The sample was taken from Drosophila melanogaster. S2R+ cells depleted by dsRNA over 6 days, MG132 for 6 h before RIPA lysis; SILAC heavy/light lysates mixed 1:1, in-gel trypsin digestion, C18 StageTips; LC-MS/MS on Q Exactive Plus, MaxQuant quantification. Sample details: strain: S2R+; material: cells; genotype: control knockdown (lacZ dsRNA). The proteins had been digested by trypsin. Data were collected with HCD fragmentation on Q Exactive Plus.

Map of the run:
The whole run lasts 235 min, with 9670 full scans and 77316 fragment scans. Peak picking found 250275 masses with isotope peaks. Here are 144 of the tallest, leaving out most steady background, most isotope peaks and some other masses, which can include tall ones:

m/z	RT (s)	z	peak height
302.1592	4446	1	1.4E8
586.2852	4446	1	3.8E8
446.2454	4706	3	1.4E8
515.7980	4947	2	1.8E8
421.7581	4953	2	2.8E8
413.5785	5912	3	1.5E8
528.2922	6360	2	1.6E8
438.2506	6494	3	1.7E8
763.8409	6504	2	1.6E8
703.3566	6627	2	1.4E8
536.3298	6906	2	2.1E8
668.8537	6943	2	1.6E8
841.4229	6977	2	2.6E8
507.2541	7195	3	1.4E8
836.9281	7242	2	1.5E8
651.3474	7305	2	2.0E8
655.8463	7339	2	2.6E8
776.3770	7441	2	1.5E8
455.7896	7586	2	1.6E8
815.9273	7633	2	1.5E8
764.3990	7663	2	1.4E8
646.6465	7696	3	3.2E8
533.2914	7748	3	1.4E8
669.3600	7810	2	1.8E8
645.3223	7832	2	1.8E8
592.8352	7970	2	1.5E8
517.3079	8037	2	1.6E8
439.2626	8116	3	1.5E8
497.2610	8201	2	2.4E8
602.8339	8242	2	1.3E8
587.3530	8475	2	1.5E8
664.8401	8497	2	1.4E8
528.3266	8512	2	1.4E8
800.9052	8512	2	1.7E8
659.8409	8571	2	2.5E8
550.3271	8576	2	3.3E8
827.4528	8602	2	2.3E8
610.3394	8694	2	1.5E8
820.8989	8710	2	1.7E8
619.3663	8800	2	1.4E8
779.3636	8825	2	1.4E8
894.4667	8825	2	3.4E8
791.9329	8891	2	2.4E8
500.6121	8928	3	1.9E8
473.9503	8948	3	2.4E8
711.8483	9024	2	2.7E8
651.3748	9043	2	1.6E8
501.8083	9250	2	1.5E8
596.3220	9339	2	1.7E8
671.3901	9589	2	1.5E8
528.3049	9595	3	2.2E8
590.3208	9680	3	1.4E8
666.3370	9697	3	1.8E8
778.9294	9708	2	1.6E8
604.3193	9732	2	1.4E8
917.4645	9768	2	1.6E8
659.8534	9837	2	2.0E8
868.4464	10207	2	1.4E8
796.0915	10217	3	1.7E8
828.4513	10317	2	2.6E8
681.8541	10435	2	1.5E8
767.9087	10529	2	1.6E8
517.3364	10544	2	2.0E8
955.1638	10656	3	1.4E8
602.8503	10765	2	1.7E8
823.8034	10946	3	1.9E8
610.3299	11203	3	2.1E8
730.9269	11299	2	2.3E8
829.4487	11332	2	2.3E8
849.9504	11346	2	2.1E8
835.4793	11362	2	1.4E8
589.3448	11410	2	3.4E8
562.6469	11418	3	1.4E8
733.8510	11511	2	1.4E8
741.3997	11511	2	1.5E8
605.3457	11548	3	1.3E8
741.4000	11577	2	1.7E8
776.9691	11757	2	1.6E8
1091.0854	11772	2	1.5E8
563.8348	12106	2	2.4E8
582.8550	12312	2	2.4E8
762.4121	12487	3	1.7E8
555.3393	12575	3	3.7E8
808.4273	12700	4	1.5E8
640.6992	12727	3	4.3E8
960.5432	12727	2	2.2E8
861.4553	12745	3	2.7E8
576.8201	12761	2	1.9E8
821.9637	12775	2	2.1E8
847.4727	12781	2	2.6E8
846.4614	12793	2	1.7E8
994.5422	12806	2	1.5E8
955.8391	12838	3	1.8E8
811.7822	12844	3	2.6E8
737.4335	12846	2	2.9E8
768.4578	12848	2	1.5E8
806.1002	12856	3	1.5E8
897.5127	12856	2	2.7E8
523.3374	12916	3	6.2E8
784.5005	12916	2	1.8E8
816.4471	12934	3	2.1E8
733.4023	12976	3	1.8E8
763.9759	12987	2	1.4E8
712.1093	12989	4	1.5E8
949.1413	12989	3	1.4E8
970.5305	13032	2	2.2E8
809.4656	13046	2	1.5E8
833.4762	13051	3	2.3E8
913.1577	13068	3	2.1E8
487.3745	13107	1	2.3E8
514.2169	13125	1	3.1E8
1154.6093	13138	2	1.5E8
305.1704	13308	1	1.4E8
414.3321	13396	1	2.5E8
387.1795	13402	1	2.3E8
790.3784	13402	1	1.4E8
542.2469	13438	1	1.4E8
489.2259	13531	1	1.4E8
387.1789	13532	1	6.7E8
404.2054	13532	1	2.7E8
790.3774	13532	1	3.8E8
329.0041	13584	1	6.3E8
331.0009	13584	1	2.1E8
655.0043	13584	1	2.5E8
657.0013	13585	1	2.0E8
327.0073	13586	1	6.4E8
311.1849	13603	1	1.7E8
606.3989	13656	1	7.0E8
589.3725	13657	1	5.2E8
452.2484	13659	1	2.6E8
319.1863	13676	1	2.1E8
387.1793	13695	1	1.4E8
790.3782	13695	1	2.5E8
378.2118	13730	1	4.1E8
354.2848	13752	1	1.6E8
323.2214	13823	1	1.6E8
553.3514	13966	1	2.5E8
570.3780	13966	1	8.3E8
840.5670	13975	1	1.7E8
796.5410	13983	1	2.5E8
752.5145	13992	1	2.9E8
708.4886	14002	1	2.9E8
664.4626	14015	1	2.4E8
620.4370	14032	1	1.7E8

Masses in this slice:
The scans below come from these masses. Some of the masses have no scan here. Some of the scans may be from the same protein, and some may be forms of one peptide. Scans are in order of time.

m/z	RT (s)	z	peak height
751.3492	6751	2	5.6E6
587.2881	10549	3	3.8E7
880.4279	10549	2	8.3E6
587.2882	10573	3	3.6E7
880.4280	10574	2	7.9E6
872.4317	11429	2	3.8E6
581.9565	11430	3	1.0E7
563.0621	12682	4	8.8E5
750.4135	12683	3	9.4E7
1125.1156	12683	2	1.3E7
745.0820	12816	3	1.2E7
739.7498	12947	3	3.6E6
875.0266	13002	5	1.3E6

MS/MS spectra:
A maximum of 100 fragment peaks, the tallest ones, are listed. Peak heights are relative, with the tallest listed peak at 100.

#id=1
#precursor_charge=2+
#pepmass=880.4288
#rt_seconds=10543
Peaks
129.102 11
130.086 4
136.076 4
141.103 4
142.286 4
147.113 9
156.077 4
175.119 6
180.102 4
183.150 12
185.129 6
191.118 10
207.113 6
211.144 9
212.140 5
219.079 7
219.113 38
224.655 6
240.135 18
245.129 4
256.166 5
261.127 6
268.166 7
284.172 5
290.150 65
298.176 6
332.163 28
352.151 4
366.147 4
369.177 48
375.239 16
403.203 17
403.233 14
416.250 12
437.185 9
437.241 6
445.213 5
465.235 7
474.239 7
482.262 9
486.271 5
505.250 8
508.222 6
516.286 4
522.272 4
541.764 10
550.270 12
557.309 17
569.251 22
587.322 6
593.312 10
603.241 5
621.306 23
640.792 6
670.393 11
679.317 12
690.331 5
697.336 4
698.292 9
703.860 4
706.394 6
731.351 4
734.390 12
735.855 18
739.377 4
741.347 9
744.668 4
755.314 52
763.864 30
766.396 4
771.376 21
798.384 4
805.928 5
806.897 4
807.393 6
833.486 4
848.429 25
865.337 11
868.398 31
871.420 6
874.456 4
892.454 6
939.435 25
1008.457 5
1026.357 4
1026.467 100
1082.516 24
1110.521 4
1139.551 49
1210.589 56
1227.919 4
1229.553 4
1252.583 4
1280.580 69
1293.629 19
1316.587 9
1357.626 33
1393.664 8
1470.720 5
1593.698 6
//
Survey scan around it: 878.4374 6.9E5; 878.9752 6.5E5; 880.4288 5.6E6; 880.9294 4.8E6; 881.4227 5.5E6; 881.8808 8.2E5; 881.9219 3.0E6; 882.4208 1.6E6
Fragment matches: 129.102 is y1-H2O | 130.086 is y1-NH3 | 147.113 is y1 | 185.129 is int(AL) | 191.118 is a2 | 219.079 is int(M[Oxidation]A) | 219.113 is b2 | 256.166 is int(AAL) | 261.127 is int(LM[Oxidation]) | 284.172 is y2 | 290.150 is b3 | 332.163 is int(ALM[Oxidation]) | 375.239 is a4 | 403.203 is int(AALM[Oxidation]) | 403.233 is b4 | 486.271 is b5-CH4SO | 522.272 is a5 | 550.270 is b5 | 557.309 is b6-CH4SO | 569.251 is y4 | 593.312 is a6 | 621.306 is b6 | 670.393 is b7-CH4SO | 679.317 is y12++ | 698.292 is y5 | 703.860 is y13-CH4SO++ | 706.394 is a7 | 734.390 is b7 | 735.855 is y13++ | 739.377 is y14-CH4SO++ | 755.314 is y6 | 771.376 is y14++ | 806.897 is y15++ | 807.393 is y15++ isotope | 848.429 is p-CH4SO++ | 868.398 is y7 | 871.420 is p-H2O++ | 874.456 is b9-H2O | 892.454 is b9 | 939.435 is y8 | 1008.457 is y9-H2O | 1026.467 is y9 | 1139.551 is y10 | 1210.589 is y11 | 1293.629 is y12-CH4SO | 1357.626 is y12 | 1470.720 is y13
Matches:
- FAALM[Oxidation]AISAIGEGC[Nethylmaleimide]HK [0.99]
Source protein: FI07923p (Karybeta3, Q9VN44)

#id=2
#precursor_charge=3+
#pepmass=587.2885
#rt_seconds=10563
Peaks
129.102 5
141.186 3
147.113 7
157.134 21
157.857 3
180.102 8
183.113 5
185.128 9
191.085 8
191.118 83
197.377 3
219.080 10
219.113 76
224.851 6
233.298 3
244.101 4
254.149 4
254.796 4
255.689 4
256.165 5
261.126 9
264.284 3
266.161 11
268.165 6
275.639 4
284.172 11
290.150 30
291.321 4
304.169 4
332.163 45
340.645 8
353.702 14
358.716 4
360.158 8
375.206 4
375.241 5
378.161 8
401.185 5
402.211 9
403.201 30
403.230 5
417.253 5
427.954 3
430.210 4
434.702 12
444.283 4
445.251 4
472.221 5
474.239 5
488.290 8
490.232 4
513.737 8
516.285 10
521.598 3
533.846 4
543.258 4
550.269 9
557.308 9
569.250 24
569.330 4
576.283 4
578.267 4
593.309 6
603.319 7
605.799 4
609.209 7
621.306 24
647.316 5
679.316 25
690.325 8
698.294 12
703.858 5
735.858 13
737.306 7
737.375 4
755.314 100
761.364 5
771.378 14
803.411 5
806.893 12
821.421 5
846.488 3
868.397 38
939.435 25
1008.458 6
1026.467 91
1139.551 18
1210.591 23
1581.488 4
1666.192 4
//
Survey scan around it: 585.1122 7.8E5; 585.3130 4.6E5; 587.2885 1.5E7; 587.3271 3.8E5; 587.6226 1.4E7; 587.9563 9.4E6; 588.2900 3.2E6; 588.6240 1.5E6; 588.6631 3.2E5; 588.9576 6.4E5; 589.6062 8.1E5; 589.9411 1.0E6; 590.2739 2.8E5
Same neutral mass as scan 1, at another charge and at about the same time. Recurring here: scan 1's y8, y9, y10, y11, y12++, y13++, y14++ and y15++.
Fragment matches: 129.102 is y1-H2O | 147.113 is y1 | 157.134 is int(AL-CO) | 185.128 is int(AL) | 191.085 is int(M[Oxidation]A-CO) | 191.118 is a2 | 219.080 is int(M[Oxidation]A) | 219.113 is b2 | 256.165 is int(AAL) | 261.126 is int(LM[Oxidation]) | 266.161 is y2-H2O | 284.172 is y2 | 290.150 is b3 | 332.163 is int(ALM[Oxidation]) | 340.645 is y5-H2O++ | 375.241 is a4 | 378.161 is y6++ | 403.201 is int(AALM[Oxidation]) | 403.230 is b4 | 434.702 is y7++ | 445.251 is int(LM[Oxidation]AI) | 513.737 is y9++ | 550.269 is b5 | 557.308 is b6-CH4SO | 569.250 is y4 | 593.309 is a6 | 605.799 is y11++ | 621.306 is b6 | 647.316 is y12-CH4SO++ | 679.316 is y12++ | 698.294 is y5 | 703.858 is y13-CH4SO++ | 735.858 is y13++ | 737.306 is y6-H2O | 755.314 is y6 | 771.378 is y14++ | 803.411 is b8-H2O | 806.893 is y15++ | 821.421 is b8 | 868.397 is y7 | 939.435 is y8 | 1008.458 is y9-H2O | 1026.467 is y9 | 1139.551 is y10 | 1210.591 is y11
Matches:
- FAALM[Oxidation]AISAIGEGC[Nethylmaleimide]HK [0.99]
Source protein: FI07923p (Karybeta3, Q9VN44)

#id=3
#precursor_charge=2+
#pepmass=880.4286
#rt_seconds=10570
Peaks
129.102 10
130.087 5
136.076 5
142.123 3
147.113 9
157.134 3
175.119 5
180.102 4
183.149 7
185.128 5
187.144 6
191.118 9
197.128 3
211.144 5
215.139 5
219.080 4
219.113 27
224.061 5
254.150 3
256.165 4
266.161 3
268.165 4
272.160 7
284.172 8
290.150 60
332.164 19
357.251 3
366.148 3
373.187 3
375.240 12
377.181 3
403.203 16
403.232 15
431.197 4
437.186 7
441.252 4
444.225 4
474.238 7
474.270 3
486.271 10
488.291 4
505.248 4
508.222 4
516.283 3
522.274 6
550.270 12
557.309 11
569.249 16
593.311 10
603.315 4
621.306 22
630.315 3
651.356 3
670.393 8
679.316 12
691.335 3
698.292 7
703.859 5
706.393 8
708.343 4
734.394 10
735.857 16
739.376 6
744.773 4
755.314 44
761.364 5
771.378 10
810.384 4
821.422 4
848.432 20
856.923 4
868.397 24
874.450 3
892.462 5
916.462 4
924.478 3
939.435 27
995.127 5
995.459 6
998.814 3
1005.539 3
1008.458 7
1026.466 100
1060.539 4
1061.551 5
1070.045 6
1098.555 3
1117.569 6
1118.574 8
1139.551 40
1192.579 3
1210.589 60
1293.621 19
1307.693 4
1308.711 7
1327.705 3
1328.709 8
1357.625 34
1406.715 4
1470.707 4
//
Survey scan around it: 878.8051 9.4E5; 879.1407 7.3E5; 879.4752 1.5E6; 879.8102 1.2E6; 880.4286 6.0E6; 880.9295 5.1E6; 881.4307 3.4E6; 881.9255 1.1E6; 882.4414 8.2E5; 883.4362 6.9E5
The same precursor as scan 1 and at about the same time. Recurring here: scan 1's y9, y10, y11, y12, y12++, y13, y13++ and y14++.
Fragment matches: 129.102 is y1-H2O | 130.087 is y1-NH3 | 147.113 is y1 | 157.134 is int(AL-CO) | 185.128 is int(AL) | 191.118 is a2 | 219.080 is int(M[Oxidation]A) | 219.113 is b2 | 254.150 is int(AIS-H2O) | 256.165 is int(AAL) | 266.161 is y2-H2O | 272.160 is int(AIS) | 284.172 is y2 | 290.150 is b3 | 332.164 is int(ALM[Oxidation]) | 375.240 is a4 | 403.203 is int(AALM[Oxidation]) | 403.232 is b4 | 486.271 is b5-CH4SO | 522.274 is a5 | 550.270 is b5 | 557.309 is b6-CH4SO | 569.249 is y4 | 593.311 is a6 | 621.306 is b6 | 670.393 is b7-CH4SO | 679.316 is y12++ | 698.292 is y5 | 703.859 is y13-CH4SO++ | 706.393 is a7 | 734.394 is b7 | 735.857 is y13++ | 739.376 is y14-CH4SO++ | 755.314 is y6 | 771.378 is y14++ | 821.422 is b8 | 848.432 is p-CH4SO++ | 868.397 is y7 | 874.450 is b9-H2O | 892.462 is b9 | 939.435 is y8 | 1005.539 is b10 | 1008.458 is y9-H2O | 1026.466 is y9 | 1139.551 is y10 | 1192.579 is y11-H2O | 1210.589 is y11 | 1293.621 is y12-CH4SO | 1357.625 is y12 | 1406.715 is y13-CH4SO | 1470.707 is y13
Matches:
- FAALM[Oxidation]AISAIGEGC[Nethylmaleimide]HK [0.99]
Source protein: FI07923p (Karybeta3, Q9VN44)

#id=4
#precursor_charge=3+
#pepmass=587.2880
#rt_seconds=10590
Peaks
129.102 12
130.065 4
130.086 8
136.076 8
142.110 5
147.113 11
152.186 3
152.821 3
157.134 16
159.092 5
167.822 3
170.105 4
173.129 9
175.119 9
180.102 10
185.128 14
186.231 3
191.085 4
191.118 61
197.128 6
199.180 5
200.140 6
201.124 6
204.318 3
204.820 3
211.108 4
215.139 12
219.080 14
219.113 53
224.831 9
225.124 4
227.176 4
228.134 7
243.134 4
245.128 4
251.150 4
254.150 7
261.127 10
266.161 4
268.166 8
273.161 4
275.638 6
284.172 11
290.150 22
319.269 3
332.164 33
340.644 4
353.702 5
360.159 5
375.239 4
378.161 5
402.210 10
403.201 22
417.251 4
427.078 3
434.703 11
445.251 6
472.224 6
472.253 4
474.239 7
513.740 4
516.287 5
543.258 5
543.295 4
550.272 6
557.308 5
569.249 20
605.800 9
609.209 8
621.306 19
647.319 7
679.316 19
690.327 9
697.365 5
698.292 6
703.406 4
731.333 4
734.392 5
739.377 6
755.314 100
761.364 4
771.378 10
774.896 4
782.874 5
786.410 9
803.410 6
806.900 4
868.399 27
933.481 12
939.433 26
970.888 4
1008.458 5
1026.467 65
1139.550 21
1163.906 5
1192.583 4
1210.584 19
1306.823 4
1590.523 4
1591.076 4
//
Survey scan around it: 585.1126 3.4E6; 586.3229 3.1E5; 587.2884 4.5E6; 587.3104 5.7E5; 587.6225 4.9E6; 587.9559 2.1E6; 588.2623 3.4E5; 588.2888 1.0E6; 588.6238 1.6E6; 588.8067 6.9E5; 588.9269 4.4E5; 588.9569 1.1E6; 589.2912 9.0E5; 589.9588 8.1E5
The same neutral mass as scan 3, at another charge and at about the same time. The peaks in common include that scan's y6, y7, y8, y9, y10, y11, y12++ and y14++.
Fragment matches: 129.102 is y1-H2O | 130.086 is y1-NH3 | 147.113 is y1 | 157.134 is int(AL-CO) | 173.129 is int(IS-CO) | 185.128 is int(AL) | 191.085 is int(M[Oxidation]A-CO) | 191.118 is a2 | 201.124 is int(IS) | 219.080 is int(M[Oxidation]A) | 219.113 is b2 | 261.127 is int(LM[Oxidation]) | 266.161 is y2-H2O | 284.172 is y2 | 290.150 is b3 | 332.164 is int(ALM[Oxidation]) | 340.644 is y5-H2O++ | 378.161 is y6++ | 403.201 is int(AALM[Oxidation]) | 434.703 is y7++ | 445.251 is int(LM[Oxidation]AI) | 513.740 is y9++ | 550.272 is b5 | 557.308 is b6-CH4SO | 569.249 is y4 | 605.800 is y11++ | 621.306 is b6 | 647.319 is y12-CH4SO++ | 679.316 is y12++ | 698.292 is y5 | 734.392 is b7 | 739.377 is y14-CH4SO++ | 755.314 is y6 | 771.378 is y14++ | 774.896 is y15-CH4SO++ | 803.410 is b8-H2O | 806.900 is y15++ | 868.399 is y7 | 939.433 is y8 | 1008.458 is y9-H2O | 1026.467 is y9 | 1139.550 is y10 | 1192.583 is y11-H2O | 1210.584 is y11
Matches:
- FAALM[Oxidation]AISAIGEGC[Nethylmaleimide]HK [0.99]
Source protein: FI07923p (Karybeta3, Q9VN44)

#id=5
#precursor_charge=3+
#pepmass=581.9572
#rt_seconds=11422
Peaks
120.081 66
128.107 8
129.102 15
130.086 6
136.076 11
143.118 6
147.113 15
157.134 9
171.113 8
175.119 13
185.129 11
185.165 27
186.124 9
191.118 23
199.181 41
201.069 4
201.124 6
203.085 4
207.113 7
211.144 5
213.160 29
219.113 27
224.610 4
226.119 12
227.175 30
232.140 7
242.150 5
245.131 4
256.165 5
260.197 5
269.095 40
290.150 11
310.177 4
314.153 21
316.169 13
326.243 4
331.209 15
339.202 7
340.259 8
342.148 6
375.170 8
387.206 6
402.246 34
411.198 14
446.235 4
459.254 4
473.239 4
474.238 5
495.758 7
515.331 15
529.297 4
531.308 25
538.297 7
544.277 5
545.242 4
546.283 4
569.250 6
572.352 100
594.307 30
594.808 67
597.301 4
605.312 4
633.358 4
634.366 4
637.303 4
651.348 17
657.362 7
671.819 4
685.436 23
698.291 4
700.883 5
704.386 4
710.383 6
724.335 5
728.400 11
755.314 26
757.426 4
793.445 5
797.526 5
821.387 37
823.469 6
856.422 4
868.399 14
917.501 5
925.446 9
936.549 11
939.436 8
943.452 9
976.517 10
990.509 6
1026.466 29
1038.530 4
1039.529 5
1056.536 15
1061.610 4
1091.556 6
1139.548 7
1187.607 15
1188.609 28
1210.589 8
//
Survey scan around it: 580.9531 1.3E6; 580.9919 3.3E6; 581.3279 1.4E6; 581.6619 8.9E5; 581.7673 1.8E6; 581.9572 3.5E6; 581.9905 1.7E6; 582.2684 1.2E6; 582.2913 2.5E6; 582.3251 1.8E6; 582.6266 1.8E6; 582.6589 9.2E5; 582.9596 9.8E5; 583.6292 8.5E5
Relative to scan 4, the neutral mass is about 15.99 Da lighter. The peaks in common include that scan's y4, y5, y6, y7, y8, y9, y10 and y11. Moved by the same mass: scan 4's b6 to 605.312.
Fragment matches: 120.081 is imm(F) | 129.102 is y1-H2O | 130.086 is y1-NH3 | 147.113 is y1 | 191.118 is a2 | 219.113 is b2 | 290.150 is b3 | 569.250 is y4 | 605.312 is b6 | 698.291 is y5 | 755.314 is y6 | 868.399 is y7 | 939.436 is y8 | 1026.466 is y9 | 1139.548 is y10 | 1210.589 is y11
Matches:
- FAALMAISAIGEGC[Nethylmaleimide]HK [0.98]
Source protein: FI07923p (Karybeta3, Q9VN44)
Looks chimeric with: GKTIEC[Nethylmaleimide]VSLIGLAVGR (3+, m/z 580.99): 175.119 is y1 | 186.124 is b2 | 232.140 is y2 | 331.209 is y3 | 402.246 is y4 | 515.331 is y5 | 529.297 is b5 | 572.352 is y6 | 685.436 is y7 | 856.422 is b7 | 943.452 is b8 | 1056.536 is b9

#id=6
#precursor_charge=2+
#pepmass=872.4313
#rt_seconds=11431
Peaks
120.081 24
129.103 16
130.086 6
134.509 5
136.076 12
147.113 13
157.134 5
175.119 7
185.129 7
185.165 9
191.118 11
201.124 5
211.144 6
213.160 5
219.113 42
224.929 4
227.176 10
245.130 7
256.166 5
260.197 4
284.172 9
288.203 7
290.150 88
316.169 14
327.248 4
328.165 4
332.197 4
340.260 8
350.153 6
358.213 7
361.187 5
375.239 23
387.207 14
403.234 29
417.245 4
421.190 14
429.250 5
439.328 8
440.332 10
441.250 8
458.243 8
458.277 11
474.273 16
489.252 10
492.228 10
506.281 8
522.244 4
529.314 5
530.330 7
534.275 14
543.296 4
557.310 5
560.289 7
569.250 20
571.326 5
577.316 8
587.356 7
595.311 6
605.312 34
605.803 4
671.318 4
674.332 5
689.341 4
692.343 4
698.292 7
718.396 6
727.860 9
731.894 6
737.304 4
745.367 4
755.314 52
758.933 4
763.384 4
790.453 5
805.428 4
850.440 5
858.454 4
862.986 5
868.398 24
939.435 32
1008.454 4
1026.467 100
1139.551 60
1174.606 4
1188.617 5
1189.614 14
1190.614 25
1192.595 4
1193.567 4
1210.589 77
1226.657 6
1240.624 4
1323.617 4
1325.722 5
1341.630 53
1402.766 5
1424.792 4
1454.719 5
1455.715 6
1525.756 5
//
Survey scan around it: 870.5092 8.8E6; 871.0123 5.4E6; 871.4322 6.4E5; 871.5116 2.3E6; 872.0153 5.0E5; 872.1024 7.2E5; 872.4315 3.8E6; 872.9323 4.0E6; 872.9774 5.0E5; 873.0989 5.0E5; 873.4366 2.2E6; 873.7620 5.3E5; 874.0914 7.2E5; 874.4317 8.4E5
Same neutral mass as scan 5, in a different charge state and at about the same time. The peaks in common include that scan's y4, y5, y6, y7, y8, y9, y10 and y11.
Fragment matches: 120.081 is imm(F) | 129.103 is y1-H2O | 130.086 is y1-NH3 | 147.113 is y1 | 157.134 is int(AL-CO) | 185.129 is int(AL) | 191.118 is a2 | 201.124 is int(IS) | 219.113 is b2 | 245.130 is int(LM) | 256.166 is int(AAL) | 284.172 is y2 | 290.150 is b3 | 316.169 is int(ALM) | 375.239 is a4 | 387.207 is int(AALM) | 403.234 is b4 | 429.250 is int(LMAI) | 506.281 is a5 | 534.275 is b5 | 569.250 is y4 | 577.316 is a6 | 605.312 is b6 | 605.803 is y11++ | 671.318 is y12++ | 698.292 is y5 | 718.396 is b7 | 727.860 is y13++ | 737.304 is y6-H2O | 755.314 is y6 | 763.384 is y14++ | 805.428 is b8 | 858.454 is b9-H2O | 868.398 is y7 | 939.435 is y8 | 1008.454 is y9-H2O | 1026.467 is y9 | 1139.551 is y10 | 1193.567 is y11-NH3 | 1210.589 is y11 | 1323.617 is y12-H2O | 1341.630 is y12 | 1454.719 is y13 | 1455.715 is y13 isotope | 1525.756 is y14
Matches:
- FAALMAISAIGEGC[Nethylmaleimide]HK [0.99]
Source protein: FI07923p (Karybeta3, Q9VN44)

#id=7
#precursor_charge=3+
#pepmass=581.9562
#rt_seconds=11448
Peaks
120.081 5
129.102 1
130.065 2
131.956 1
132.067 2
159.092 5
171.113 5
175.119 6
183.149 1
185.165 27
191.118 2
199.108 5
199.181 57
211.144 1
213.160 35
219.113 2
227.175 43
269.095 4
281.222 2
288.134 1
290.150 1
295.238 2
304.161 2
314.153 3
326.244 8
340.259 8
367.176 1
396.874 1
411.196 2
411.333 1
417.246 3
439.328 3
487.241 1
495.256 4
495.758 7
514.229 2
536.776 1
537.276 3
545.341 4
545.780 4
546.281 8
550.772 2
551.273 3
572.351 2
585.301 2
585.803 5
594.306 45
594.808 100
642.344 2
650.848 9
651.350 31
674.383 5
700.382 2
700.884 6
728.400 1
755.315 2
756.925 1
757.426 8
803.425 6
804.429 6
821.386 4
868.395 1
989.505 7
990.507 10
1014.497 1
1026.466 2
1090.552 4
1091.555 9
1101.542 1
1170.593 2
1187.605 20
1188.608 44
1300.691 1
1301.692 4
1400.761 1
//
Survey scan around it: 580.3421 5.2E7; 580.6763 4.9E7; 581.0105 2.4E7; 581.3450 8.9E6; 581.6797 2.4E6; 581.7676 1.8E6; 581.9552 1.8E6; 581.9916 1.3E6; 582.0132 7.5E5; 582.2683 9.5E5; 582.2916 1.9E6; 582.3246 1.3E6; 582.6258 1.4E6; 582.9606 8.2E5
The same neutral mass as scan 6, at another charge and at about the same time. Shared peaks include scan 6's b2, b3, y6, y7 and y9.
Fragment matches: 120.081 is imm(F) | 129.102 is y1-H2O | 191.118 is a2 | 219.113 is b2 | 290.150 is b3 | 700.382 is b7-H2O | 755.315 is y6 | 868.395 is y7 | 1026.466 is y9
Matches:
- FAALMAISAIGEGC[Nethylmaleimide]HK [0.90]
Source protein: FI07923p (Karybeta3, Q9VN44)

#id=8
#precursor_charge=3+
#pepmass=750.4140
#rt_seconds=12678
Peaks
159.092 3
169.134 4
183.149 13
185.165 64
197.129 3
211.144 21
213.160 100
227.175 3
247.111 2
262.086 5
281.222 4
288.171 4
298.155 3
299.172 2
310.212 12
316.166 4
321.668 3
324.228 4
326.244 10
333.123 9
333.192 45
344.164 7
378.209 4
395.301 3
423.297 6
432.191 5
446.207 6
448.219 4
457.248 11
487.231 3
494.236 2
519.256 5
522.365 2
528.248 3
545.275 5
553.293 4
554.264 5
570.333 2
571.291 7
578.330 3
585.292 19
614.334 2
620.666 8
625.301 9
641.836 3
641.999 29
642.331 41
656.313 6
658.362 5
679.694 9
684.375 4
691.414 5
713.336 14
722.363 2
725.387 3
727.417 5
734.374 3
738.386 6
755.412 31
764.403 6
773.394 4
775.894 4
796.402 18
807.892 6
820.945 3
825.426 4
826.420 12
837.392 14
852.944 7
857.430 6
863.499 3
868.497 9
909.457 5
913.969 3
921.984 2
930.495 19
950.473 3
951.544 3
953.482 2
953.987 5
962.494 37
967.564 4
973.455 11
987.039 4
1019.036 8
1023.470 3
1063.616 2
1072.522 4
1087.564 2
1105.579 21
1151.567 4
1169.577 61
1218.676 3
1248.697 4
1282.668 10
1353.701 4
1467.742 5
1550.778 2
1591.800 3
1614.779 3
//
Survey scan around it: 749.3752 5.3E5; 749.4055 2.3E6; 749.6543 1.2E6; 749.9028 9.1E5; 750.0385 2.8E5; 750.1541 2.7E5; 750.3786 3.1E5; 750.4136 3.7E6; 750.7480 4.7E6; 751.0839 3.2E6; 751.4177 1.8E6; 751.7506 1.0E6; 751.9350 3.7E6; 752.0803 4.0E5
Fragment matches: 159.092 is imm(W) | 169.134 is int(PV-CO) | 183.149 is int(LP-CO) | 185.165 is a2 | 197.129 is int(PV) | 211.144 is int(LP) | 213.160 is b2 | 247.111 is int(VM[Oxidation]) | 262.086 is int(M[Oxidation]N) | 299.172 is int(NAL) | 310.212 is int(VLP) | 316.166 is y2-NH3 | 324.228 is int(LPL) | 326.244 is b3 | 333.123 is int(M[Oxidation]NA) | 333.192 is y2 | 344.164 is int(PVM[Oxidation]) | 395.301 is a4 | 423.297 is b4 | 432.191 is int(VM[Oxidation]NA) | 446.207 is int(M[Oxidation]NAL) | 448.219 is y3 | 457.248 is int(PLVM[Oxidation]) | 487.231 is y8++ | 519.256 is y4 | 528.248 is y9-NH3++ | 553.293 is y10-CH4SO++ | 571.291 is int(PLVM[Oxidation]N) | 585.292 is y10++ | 641.836 is y11++ | 641.999 is y17+++ | 642.331 is int(PLVM[Oxidation]NA) | 656.313 is y5 | 679.694 is y18+++ | 713.336 is y6 | 734.374 is y13++ | 775.894 is y14-CH4SO++ | 807.892 is y14++ | 825.426 is y15-CH4SO++ | 826.420 is y7 | 857.430 is y15++ | 909.457 is y8-CH4SO | 913.969 is y16++ | 930.495 is y17-CH4SO++ | 953.482 is y17-H2O++ | 953.987 is y17-NH3++ | 962.494 is y17++ | 967.564 is b9 | 973.455 is y8 | 987.039 is y18-CH4SO++ | 1019.036 is y18++ | 1063.616 is b10-NH3 | 1072.522 is y9 | 1105.579 is y10-CH4SO | 1151.567 is y10-H2O | 1169.577 is y10 | 1282.668 is y11 | 1353.701 is y12 | 1467.742 is y13 | 1550.778 is y14-CH4SO | 1614.779 is y14
Matches:
- IVLPLVM[Oxidation]NALPVM[Oxidation]LGHADWK [0.99]
Source protein: FI07923p (Karybeta3, Q9VN44)

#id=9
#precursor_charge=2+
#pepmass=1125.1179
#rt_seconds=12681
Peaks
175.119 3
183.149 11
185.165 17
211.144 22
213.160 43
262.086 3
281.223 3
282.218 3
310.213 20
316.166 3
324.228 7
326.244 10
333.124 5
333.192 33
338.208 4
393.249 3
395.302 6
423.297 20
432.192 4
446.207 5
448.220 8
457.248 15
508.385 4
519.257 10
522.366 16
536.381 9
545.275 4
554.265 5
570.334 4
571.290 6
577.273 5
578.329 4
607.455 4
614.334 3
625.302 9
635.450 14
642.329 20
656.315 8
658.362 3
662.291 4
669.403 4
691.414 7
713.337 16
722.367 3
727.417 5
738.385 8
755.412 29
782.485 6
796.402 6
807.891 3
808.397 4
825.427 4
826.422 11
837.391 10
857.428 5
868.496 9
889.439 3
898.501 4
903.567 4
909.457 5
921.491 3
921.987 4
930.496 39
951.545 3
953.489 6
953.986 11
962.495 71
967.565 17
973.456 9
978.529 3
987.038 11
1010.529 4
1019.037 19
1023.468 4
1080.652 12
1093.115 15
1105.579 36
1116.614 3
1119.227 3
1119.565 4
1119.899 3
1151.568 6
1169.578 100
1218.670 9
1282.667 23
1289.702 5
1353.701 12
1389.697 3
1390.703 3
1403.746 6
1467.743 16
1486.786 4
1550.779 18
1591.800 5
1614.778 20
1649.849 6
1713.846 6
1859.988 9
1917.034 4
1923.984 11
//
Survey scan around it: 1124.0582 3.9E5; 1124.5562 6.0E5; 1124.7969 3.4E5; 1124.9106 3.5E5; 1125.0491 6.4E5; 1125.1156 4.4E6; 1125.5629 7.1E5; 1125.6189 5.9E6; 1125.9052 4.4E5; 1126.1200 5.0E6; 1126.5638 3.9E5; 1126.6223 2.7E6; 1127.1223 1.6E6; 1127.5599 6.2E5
Same neutral mass as scan 8, in a different charge state and at about the same time. Shared peaks include that scan's y11, y12, y13, y14, y14++, y15++, y17++ and y18++.
Fragment matches: 183.149 is int(LP-CO) | 185.165 is a2 | 211.144 is int(LP) | 213.160 is b2 | 262.086 is int(M[Oxidation]N) | 310.213 is int(VLP) | 316.166 is y2-NH3 | 324.228 is int(LPL) | 326.244 is b3 | 333.124 is int(M[Oxidation]NA) | 333.192 is y2 | 395.302 is a4 | 423.297 is b4 | 432.192 is int(VM[Oxidation]NA) | 446.207 is int(M[Oxidation]NAL) | 448.220 is y3 | 457.248 is int(PLVM[Oxidation]) | 508.385 is a5 | 519.257 is y4 | 536.381 is b5 | 571.290 is int(PLVM[Oxidation]N) | 607.455 is a6 | 635.450 is b6 | 642.329 is int(PLVM[Oxidation]NA) | 656.315 is y5 | 713.337 is y6 | 782.485 is b7 | 807.891 is y14++ | 808.397 is y14++ isotope | 825.427 is y15-CH4SO++ | 826.422 is y7 | 857.428 is y15++ | 903.567 is b9-CH4SO | 909.457 is y8-CH4SO | 930.496 is y17-CH4SO++ | 953.489 is y17-H2O++ | 953.986 is y17-NH3++ | 962.495 is y17++ | 967.565 is b9 | 973.456 is y8 | 987.038 is y18-CH4SO++ | 1010.529 is y18-NH3++ | 1019.037 is y18++ | 1080.652 is b10 | 1093.115 is p-CH4SO++ | 1105.579 is y10-CH4SO | 1151.568 is y10-H2O | 1169.578 is y10 | 1218.670 is y11-CH4SO | 1282.667 is y11 | 1289.702 is y12-CH4SO | 1353.701 is y12 | 1403.746 is y13-CH4SO | 1467.743 is y13 | 1550.779 is y14-CH4SO | 1614.778 is y14 | 1649.849 is y15-CH4SO | 1713.846 is y15 | 1859.988 is y17-CH4SO | 1917.034 is b18 | 1923.984 is y17
Matches:
- IVLPLVM[Oxidation]NALPVM[Oxidation]LGHADWK [0.99]
Source protein: FI07923p (Karybeta3, Q9VN44)

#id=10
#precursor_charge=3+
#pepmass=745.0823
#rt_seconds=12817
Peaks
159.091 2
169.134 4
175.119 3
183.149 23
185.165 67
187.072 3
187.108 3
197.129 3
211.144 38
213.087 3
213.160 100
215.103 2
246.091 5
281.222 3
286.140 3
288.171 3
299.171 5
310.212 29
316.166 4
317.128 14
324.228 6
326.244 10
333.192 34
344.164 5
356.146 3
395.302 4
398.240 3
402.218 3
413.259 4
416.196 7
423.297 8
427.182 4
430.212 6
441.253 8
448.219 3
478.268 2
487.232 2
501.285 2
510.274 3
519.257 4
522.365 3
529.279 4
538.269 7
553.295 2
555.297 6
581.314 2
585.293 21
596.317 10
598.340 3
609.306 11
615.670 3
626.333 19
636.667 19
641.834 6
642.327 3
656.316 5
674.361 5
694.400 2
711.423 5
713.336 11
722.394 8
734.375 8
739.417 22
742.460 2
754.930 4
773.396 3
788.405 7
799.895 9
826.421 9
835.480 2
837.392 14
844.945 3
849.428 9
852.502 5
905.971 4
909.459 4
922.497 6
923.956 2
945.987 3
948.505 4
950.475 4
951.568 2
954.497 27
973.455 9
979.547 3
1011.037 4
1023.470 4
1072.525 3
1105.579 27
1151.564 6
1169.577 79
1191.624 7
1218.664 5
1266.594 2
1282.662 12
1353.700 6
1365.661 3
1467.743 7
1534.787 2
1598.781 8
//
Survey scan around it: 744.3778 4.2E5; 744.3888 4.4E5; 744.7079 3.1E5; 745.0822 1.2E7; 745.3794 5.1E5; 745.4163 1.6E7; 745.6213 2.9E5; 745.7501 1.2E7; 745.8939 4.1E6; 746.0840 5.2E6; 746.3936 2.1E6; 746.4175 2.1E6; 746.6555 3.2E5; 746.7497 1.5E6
Relative to scan 8, this peptide measures about 16.00 Da lighter. The peaks in common include scan 8's y9, y10, y10++, y11, y11++, y12, y13 and y13++. Moved by the same mass, divided by the ion's charge: scan 8's b9 to 951.568, y14 to 1598.781, y14++ to 799.895, y15++ to 849.428, y16++ to 905.971.
Fragment matches: 159.091 is imm(W) | 169.134 is int(PV-CO) | 183.149 is int(LP-CO) | 185.165 is a2 | 187.072 is int(AD) | 197.129 is int(PV) | 211.144 is int(LP) | 213.160 is b2 | 246.091 is int(MN) | 299.171 is int(NAL) | 310.212 is int(VLP) | 316.166 is y2-NH3 | 317.128 is int(MNA) | 324.228 is int(LPL) | 326.244 is b3 | 333.192 is y2 | 344.164 is int(PVM[Oxidation]) | 395.302 is a4 | 416.196 is int(VMNA) | 423.297 is b4 | 430.212 is y3-H2O | 441.253 is int(PLVM) | 448.219 is y3 | 487.232 is y8++ | 519.257 is y4 | 553.295 is y10-CH4SO++ | 555.297 is int(PLVMN) | 585.293 is y10++ | 626.333 is int(PLVMNA) | 636.667 is y17+++ | 641.834 is y11++ | 656.316 is y5 | 674.361 is y18+++ | 713.336 is y6 | 734.375 is y13++ | 799.895 is y14++ | 826.421 is y7 | 849.428 is y15++ | 905.971 is y16++ | 909.459 is y8-CH4SO | 922.497 is y17-CH4SO++ | 945.987 is y17-NH3++ | 951.568 is b9 | 954.497 is y17++ | 973.455 is y8 | 1011.037 is y18++ | 1072.525 is y9 | 1105.579 is y10-CH4SO | 1151.564 is y10-H2O | 1169.577 is y10 | 1218.664 is y11-CH4SO | 1282.662 is y11 | 1353.700 is y12 | 1467.743 is y13 | 1534.787 is y14-CH4SO | 1598.781 is y14
Matches:
- IVLPLVMNALPVM[Oxidation]LGHADWK [0.99]
Source protein: FI07923p (Karybeta3, Q9VN44)

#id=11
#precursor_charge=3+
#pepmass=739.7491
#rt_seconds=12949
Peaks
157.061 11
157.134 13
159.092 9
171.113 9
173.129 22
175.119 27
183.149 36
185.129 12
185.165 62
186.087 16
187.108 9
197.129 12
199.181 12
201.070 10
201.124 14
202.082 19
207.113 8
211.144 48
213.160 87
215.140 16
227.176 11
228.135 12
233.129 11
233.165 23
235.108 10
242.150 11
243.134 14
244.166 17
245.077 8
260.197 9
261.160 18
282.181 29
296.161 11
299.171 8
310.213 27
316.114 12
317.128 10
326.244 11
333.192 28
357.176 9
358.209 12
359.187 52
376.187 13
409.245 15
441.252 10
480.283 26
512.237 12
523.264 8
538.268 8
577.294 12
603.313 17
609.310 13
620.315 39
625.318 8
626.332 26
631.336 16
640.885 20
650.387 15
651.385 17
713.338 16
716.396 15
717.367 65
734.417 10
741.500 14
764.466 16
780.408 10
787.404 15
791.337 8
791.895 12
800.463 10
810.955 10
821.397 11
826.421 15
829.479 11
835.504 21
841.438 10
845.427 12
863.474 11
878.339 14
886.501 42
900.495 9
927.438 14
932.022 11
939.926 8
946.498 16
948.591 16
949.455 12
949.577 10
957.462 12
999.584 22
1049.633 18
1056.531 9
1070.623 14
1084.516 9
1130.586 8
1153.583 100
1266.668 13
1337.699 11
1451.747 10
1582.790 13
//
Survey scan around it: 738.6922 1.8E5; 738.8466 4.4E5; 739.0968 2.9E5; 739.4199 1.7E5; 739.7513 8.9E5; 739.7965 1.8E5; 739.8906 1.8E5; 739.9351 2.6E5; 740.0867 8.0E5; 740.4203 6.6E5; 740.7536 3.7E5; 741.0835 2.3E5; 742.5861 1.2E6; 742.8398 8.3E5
Compared with scan 10, the neutral mass is about 16.00 Da lighter. Shared peaks include scan 10's b2, b3, y2, y6 and y7. Moved by the same mass, divided by the ion's charge: scan 10's y8 to 957.462, y9 to 1056.531, y10 to 1153.583, y10++ to 577.294, y11 to 1266.668.
Fragment matches: 159.092 is imm(W) | 185.165 is a2 | 213.160 is b2 | 282.181 is int(ALP) | 299.171 is int(NAL) | 310.213 is int(VLP) | 317.128 is int(MNA) | 326.244 is b3 | 333.192 is y2 | 357.176 is y6++ | 441.252 is int(PLVM) | 577.294 is y10++ | 625.318 is y11-NH3++ | 626.332 is int(PLVMNA) | 631.336 is y17+++ | 713.338 is y6 | 717.367 is y13-H2O++ | 791.895 is y14++ | 826.421 is y7 | 841.438 is y15++ | 946.498 is y17++ | 957.462 is y8 | 1056.531 is y9 | 1153.583 is y10 | 1266.668 is y11 | 1337.699 is y12 | 1451.747 is y13 | 1582.790 is y14
Matches:
- IVLPLVMNALPVMLGHADWK [0.99]
Source protein: FI07923p (Karybeta3, Q9VN44)

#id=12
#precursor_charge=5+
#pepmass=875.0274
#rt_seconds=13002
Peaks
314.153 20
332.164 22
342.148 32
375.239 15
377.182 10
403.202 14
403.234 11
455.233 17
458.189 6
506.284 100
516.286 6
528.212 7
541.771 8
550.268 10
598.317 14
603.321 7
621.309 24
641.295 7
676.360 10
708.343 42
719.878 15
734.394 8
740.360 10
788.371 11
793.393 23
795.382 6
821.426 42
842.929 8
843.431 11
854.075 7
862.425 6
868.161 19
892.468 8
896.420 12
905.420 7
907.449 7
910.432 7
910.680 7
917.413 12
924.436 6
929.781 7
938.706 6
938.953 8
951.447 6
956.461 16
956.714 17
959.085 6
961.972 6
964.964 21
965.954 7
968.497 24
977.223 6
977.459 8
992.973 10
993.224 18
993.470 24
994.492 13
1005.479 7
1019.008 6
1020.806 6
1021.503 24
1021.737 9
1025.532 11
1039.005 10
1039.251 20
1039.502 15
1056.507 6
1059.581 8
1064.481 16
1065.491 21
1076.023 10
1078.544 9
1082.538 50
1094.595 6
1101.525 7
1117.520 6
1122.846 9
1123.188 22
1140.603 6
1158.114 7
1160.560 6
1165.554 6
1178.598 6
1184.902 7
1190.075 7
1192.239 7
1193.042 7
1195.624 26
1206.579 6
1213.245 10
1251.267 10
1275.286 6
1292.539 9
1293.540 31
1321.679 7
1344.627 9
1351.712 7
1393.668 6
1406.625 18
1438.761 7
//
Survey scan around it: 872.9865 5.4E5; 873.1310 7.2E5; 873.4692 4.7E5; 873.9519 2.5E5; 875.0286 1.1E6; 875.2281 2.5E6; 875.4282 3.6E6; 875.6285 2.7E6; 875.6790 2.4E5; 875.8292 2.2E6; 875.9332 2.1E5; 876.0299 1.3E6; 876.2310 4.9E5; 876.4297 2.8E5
Fragment matches: 375.239 is a4 | 403.202 is int(MAIS) | 403.234 is b4 | 506.284 is y4 | 541.771 is y9++ | 598.317 is y10++ | 621.309 is y5 | 676.360 is y12++ | 708.343 is y6 | 719.878 is y13++ | 793.393 is y14++ | 821.426 is y7 | 842.929 is y15++ | 843.431 is y15++ isotope | 896.420 is b24+++ | 907.449 is y16++ | 964.964 is y17++ | 968.497 is y8 | 1021.503 is y18++ | 1064.481 is b19-H2O++ | 1082.538 is y9 | 1165.554 is b21++ | 1178.598 is y10-NH3 | 1195.624 is y10 | 1351.712 is y12 | 1393.668 is b25++
Matches:
- FAALMAISAIGEGC[Nethylmaleimide]HKQM[Dioxidation]EAILDEVM[Oxidation]SGVLNFLSDPHPR [0.15]
- FAALM[Dioxidation]AISAIGEGC[Nethylmaleimide]HKQMEAILDEVM[Oxidation]SGVLNFLSDPHPR [0.15]
Too few site-determining ions to place the modification firmly.
Source protein: FI07923p (Karybeta3, Q9VN44), if the peptide is right

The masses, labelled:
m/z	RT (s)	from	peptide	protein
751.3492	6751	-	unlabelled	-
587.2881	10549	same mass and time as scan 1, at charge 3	FAALM[Oxidation]AISAIGEGC[Nethylmaleimide]HK	Karybeta3
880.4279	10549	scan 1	FAALM[Oxidation]AISAIGEGC[Nethylmaleimide]HK	Karybeta3
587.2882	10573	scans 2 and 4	FAALM[Oxidation]AISAIGEGC[Nethylmaleimide]HK	Karybeta3
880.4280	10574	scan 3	FAALM[Oxidation]AISAIGEGC[Nethylmaleimide]HK	Karybeta3
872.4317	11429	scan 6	FAALMAISAIGEGC[Nethylmaleimide]HK	Karybeta3
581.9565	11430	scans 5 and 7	FAALMAISAIGEGC[Nethylmaleimide]HK	Karybeta3
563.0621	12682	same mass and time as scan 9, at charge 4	IVLPLVM[Oxidation]NALPVM[Oxidation]LGHADWK	Karybeta3
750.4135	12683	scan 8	IVLPLVM[Oxidation]NALPVM[Oxidation]LGHADWK	Karybeta3
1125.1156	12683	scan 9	IVLPLVM[Oxidation]NALPVM[Oxidation]LGHADWK	Karybeta3
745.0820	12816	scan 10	IVLPLVMNALPVM[Oxidation]LGHADWK	Karybeta3
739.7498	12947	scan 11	IVLPLVMNALPVMLGHADWK	Karybeta3
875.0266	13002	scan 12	FAALMAISAIGEGC[Nethylmaleimide]HKQM[Dioxidation]EAILDEVM[Oxidation]SGVLNFLSDPHPR (only a guess)	Karybeta3, if the peptide is right

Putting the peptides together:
- Scans 1, 2, 3, 4, 5, 6, 7, 8, 9, 10 and 11: 2 peptides of FI07923p (Karybeta3, Q9VN44). These scans cover residues 355-374 and 377-392 of its 1105 residues. Scan 12 may belong here too.